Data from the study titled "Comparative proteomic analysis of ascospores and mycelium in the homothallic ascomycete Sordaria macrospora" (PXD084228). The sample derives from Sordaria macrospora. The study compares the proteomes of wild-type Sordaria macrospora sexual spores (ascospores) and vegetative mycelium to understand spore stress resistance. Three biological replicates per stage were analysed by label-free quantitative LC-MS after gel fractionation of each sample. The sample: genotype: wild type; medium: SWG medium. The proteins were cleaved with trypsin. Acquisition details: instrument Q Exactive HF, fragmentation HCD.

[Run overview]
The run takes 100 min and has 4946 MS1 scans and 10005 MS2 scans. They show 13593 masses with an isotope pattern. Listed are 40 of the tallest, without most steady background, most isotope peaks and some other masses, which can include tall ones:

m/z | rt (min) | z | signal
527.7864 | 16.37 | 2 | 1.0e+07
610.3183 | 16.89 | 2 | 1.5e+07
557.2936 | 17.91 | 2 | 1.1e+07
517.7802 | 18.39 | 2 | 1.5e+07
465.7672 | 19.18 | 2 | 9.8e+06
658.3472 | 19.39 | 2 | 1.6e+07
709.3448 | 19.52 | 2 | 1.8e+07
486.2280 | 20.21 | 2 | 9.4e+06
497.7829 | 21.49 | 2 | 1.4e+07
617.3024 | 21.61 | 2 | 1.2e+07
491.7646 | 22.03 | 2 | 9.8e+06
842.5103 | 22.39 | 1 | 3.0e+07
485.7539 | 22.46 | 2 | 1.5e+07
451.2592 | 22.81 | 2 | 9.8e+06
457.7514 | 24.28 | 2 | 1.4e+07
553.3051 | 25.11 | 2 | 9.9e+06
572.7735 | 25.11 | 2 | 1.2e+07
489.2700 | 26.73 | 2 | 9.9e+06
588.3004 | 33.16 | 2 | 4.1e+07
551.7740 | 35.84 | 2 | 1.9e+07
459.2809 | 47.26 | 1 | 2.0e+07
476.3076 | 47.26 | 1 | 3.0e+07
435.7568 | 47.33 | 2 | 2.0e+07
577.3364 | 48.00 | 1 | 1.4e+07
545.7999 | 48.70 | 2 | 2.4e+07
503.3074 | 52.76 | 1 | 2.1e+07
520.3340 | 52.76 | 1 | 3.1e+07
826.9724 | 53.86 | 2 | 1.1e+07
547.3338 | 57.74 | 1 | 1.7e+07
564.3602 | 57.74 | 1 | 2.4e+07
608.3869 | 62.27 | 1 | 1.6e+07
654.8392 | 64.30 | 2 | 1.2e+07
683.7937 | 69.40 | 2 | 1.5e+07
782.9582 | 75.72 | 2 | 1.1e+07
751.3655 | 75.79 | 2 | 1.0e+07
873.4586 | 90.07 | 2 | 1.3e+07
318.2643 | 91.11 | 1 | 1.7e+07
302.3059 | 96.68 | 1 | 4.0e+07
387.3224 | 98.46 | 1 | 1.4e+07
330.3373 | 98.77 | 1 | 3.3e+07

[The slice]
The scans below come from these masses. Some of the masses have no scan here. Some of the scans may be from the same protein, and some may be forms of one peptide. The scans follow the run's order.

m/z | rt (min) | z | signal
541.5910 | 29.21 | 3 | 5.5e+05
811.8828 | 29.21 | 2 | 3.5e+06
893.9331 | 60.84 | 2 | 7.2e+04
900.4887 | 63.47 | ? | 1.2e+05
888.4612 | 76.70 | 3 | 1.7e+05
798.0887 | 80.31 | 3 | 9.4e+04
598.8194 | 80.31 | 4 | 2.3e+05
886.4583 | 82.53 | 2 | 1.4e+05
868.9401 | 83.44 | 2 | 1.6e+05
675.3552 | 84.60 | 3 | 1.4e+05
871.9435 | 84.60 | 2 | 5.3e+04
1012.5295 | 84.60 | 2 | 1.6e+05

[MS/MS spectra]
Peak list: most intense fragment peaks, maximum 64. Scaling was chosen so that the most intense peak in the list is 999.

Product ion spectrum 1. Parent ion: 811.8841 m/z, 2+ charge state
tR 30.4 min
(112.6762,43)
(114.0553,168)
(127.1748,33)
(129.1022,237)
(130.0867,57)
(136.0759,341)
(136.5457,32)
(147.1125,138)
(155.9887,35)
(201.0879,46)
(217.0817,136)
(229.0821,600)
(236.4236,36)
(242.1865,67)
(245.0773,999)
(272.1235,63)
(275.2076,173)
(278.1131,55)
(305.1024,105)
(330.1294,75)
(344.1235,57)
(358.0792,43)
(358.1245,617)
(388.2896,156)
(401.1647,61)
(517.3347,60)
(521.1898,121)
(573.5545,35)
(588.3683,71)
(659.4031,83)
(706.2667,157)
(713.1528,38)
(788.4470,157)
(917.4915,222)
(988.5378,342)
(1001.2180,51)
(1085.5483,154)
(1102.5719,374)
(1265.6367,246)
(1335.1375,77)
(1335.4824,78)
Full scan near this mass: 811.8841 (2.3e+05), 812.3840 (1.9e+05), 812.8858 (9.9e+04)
Shortlist:
  [+42.0106]-ADEYNAEEAAELKK (very high, 99%)
From: 40S ribosomal protein S15 (SMACR_00248, A0A8S9A7A4)
What each peak is: 147.1125 = y1 | 275.2076 = y2 | 388.2896 = y3 | 517.3347 = y4 | 588.3683 = y5 | 659.4031 = y6 | 788.4470 = y7 | 917.4915 = y8 | 988.5378 = y9 | 1102.5719 = y10 | 1265.6367 = y11 | 114.0553 = b1 | 229.0821 = b2 | 358.1245 = b3 | 521.1898 = b4 | 706.2667 = b6 | 129.1022 = y1-H2O | 130.0867 = y1-NH3 | 1085.5483 = y10-NH3 | 201.0879 = a2 | 330.1294 = a3 | 217.0817 = internal DE-CO | 242.1865 = internal LK | 245.0773 = internal DE | 272.1235 = internal EAA | 278.1131 = internal YN | 401.1647 = internal AEEA | 136.0759 = immonium Y

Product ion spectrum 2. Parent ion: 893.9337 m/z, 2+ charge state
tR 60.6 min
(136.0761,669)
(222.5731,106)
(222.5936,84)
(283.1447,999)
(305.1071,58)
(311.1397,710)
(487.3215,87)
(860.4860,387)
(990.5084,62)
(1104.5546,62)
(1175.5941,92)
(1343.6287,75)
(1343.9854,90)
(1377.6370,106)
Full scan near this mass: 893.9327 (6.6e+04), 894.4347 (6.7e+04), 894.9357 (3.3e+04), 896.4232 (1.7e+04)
Shortlist:
  FYVSDADEPFEGVALK (high, 90%)
From: Uncharacterized protein (SMACR_04197, A0A8S8ZMU5)
What each peak is: 487.3215 = y5 | 860.4860 = y8 | 1104.5546 = y10 | 1175.5941 = y11 | 1377.6370 = y13 | 311.1397 = b2 | 283.1447 = a2 | 136.0761 = immonium Y

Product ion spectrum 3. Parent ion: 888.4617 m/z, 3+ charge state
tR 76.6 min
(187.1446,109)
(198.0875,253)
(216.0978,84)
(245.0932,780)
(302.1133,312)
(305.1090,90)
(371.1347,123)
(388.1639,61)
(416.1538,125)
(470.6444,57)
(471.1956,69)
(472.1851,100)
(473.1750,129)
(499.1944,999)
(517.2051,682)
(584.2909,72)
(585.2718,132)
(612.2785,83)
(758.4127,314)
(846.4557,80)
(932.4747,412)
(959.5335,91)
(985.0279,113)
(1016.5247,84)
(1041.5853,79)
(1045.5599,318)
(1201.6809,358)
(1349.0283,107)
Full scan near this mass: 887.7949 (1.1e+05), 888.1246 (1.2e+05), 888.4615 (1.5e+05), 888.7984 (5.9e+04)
Shortlist: unassigned

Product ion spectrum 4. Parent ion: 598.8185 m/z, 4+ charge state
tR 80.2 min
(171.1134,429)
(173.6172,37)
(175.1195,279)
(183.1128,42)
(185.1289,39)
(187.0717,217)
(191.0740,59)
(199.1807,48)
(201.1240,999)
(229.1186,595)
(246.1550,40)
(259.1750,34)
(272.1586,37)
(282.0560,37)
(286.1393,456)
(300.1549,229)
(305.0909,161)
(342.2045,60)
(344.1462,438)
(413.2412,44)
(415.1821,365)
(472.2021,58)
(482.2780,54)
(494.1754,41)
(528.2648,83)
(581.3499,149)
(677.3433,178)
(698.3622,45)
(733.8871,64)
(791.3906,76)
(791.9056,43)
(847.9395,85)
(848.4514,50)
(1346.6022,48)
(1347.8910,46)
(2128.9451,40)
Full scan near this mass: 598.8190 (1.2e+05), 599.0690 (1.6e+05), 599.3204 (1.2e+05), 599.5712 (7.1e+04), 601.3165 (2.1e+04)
Shortlist:
  GIDLDALLDLGSDELRDVVHAR (high, 90%)
From: 40S ribosomal protein S15 (SMACR_00248, A0A8S9A7A4)
What each peak is: 175.1195 = y1 | 246.1550 = y2 | 482.2780 = y4 | 581.3499 = y5 | 677.3433 = y12++ | 733.8871 = y13++ | 791.3906 = y14++ | 847.9395 = y15++ | 171.1134 = b2 | 286.1393 = b3 | 698.3622 = b7 | 300.1549 = internal LDA | 344.1462 = internal DLD | 415.1821 = internal DLDA

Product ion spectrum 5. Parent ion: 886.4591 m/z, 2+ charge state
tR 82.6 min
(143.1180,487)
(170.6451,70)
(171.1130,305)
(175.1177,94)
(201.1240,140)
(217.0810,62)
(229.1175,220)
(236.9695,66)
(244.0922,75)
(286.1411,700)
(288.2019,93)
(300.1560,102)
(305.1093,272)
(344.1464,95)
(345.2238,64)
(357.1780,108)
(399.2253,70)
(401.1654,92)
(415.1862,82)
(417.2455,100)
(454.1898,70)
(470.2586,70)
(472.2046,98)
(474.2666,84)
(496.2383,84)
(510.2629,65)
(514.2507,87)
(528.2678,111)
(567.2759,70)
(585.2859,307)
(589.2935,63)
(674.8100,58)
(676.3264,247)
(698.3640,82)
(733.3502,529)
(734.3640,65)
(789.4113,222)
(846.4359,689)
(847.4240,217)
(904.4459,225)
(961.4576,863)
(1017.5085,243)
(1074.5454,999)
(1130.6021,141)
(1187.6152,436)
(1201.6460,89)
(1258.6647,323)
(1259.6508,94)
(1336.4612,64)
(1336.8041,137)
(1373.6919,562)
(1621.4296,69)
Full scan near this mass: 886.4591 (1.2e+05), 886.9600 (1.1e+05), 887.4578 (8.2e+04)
Shortlist:
  GIDLDALLDLGSD[+57.0215]ELR (low, 40%)
  GIDLDALLDLGSDE[+57.0215]LR (very low, 35%)
From: 40S ribosomal protein S15 (SMACR_00248, A0A8S9A7A4), if the peptide is right
What each peak is for the leading candidate: 175.1177 = y1 | 288.2019 = y2 | 417.2455 = y3 | 589.2935 = y4 | 676.3264 = y5 | 733.3502 = y6 | 846.4359 = y7 | 961.4576 = y8 | 1074.5454 = y9 | 1187.6152 = y10 | 1258.6647 = y11 | 1373.6919 = y12 | 171.1130 = b2 | 286.1411 = b3 | 399.2253 = b4 | 514.2507 = b5 | 585.2859 = b6 | 698.3640 = b7 | 496.2383 = b5-H2O | 567.2759 = b6-H2O | 143.1180 = a2 | 201.1240 = internal ID-CO | 229.1175 = internal ID | 300.1560 = internal LDA | 344.1464 = internal DLD

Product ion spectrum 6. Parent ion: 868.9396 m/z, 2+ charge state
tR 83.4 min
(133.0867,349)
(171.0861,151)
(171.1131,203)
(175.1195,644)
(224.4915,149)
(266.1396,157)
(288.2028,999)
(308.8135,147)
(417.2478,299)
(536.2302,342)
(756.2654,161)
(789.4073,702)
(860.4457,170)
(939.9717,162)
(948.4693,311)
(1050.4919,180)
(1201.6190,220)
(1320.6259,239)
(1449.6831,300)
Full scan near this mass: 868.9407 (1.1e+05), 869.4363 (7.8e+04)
Shortlist:
  GIDLDALLDLGSDELR and a sodium ion in place of a proton (+21.982 Da), position not fixed by the fragments (low, 40%)
From: 40S ribosomal protein S15 (SMACR_00248, A0A8S9A7A4), if the peptide is right
What each peak is: 175.1195 = y1 | 288.2028 = y2 | 417.2478 = y3 | 789.4073 = y7 | 1201.6190 = y11 | 171.1131 = b2 | 536.2302 = b5 | 948.4693 = b9 | 1320.6259 = b13 | 1449.6831 = b14

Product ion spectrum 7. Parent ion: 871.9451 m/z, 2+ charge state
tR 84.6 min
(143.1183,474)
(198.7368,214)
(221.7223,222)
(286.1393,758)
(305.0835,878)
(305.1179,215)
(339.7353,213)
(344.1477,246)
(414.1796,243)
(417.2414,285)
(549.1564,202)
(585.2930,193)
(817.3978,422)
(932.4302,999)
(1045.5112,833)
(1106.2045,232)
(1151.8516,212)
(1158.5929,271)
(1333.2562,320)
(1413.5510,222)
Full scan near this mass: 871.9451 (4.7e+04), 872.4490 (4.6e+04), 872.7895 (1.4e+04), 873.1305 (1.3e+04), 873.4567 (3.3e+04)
Shortlist:
  GIDLDALLDLGS[+27.9949]DELR (very low, 35%)
From: 40S ribosomal protein S15 (SMACR_00248, A0A8S9A7A4), if the peptide is right
What each peak is: 417.2414 = y3 | 817.3978 = y7 | 932.4302 = y8 | 1045.5112 = y9 | 1158.5929 = y10 | 286.1393 = b3 | 585.2930 = b6 | 143.1183 = a2

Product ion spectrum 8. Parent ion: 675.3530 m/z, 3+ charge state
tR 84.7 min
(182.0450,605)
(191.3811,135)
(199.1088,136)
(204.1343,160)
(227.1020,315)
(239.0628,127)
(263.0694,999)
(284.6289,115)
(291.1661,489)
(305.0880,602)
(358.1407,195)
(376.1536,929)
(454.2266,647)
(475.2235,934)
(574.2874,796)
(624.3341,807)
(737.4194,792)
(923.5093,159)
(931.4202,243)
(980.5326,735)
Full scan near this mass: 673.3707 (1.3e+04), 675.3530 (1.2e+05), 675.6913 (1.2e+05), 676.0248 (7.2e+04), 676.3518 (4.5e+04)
Shortlist:
  DM[+15.9949]IVVPEMIGSVIGIYSGK (very high, 99%)
From: 40S ribosomal protein S15 (SMACR_00248, A0A8S9A7A4)
What each peak is: 204.1343 = y2 | 291.1661 = y3 | 454.2266 = y4 | 624.3341 = y6 | 737.4194 = y7 | 923.5093 = y9 | 980.5326 = y10 | 263.0694 = b2 | 376.1536 = b3 | 475.2235 = b4 | 574.2874 = b5 | 931.4202 = b8 | 358.1407 = b3-H2O | 199.1088 = internal PE-CO | 227.1020 = internal PE

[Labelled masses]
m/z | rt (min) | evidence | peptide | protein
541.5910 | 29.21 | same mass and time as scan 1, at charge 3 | [+42.0106]-ADEYNAEEAAELKK | 40S ribosomal protein S15 (A0A8S9A7A4)
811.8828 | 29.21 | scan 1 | [+42.0106]-ADEYNAEEAAELKK | 40S ribosomal protein S15 (A0A8S9A7A4)
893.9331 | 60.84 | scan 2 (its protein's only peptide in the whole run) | FYVSDADEPFEGVALK | Uncharacterized protein (A0A8S8ZMU5) (rests on one peptide)
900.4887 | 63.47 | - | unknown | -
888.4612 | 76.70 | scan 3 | unknown | -
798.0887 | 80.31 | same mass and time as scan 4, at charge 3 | GIDLDALLDLGSDELRDVVHAR | 40S ribosomal protein S15 (A0A8S9A7A4)
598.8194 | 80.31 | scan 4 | GIDLDALLDLGSDELRDVVHAR | 40S ribosomal protein S15 (A0A8S9A7A4)
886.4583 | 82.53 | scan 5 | GIDLDALLDLGSD[+57.0215]ELR (only a guess) | 40S ribosomal protein S15 (A0A8S9A7A4), if the peptide is right
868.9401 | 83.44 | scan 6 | GIDLDALLDLGSDELR + a sodium ion in place of a proton (+21.982 Da) (site open) (only a guess) | 40S ribosomal protein S15 (A0A8S9A7A4), if the peptide is right
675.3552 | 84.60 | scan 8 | DM[+15.9949]IVVPEMIGSVIGIYSGK | 40S ribosomal protein S15 (A0A8S9A7A4)
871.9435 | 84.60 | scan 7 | GIDLDALLDLGS[+27.9949]DELR (only a guess) | 40S ribosomal protein S15 (A0A8S9A7A4), if the peptide is right
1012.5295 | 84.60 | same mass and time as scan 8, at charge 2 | DM[+15.9949]IVVPEMIGSVIGIYSGK | 40S ribosomal protein S15 (A0A8S9A7A4)

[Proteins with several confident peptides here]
- Scans 1, 4 and 8: 3 peptides of 40S ribosomal protein S15 (SMACR_00248, A0A8S9A7A4). These scans cover residues 2-15, 26-47 and 89-107 of its 152 residues. Scans 5, 6 and 7 may belong here too.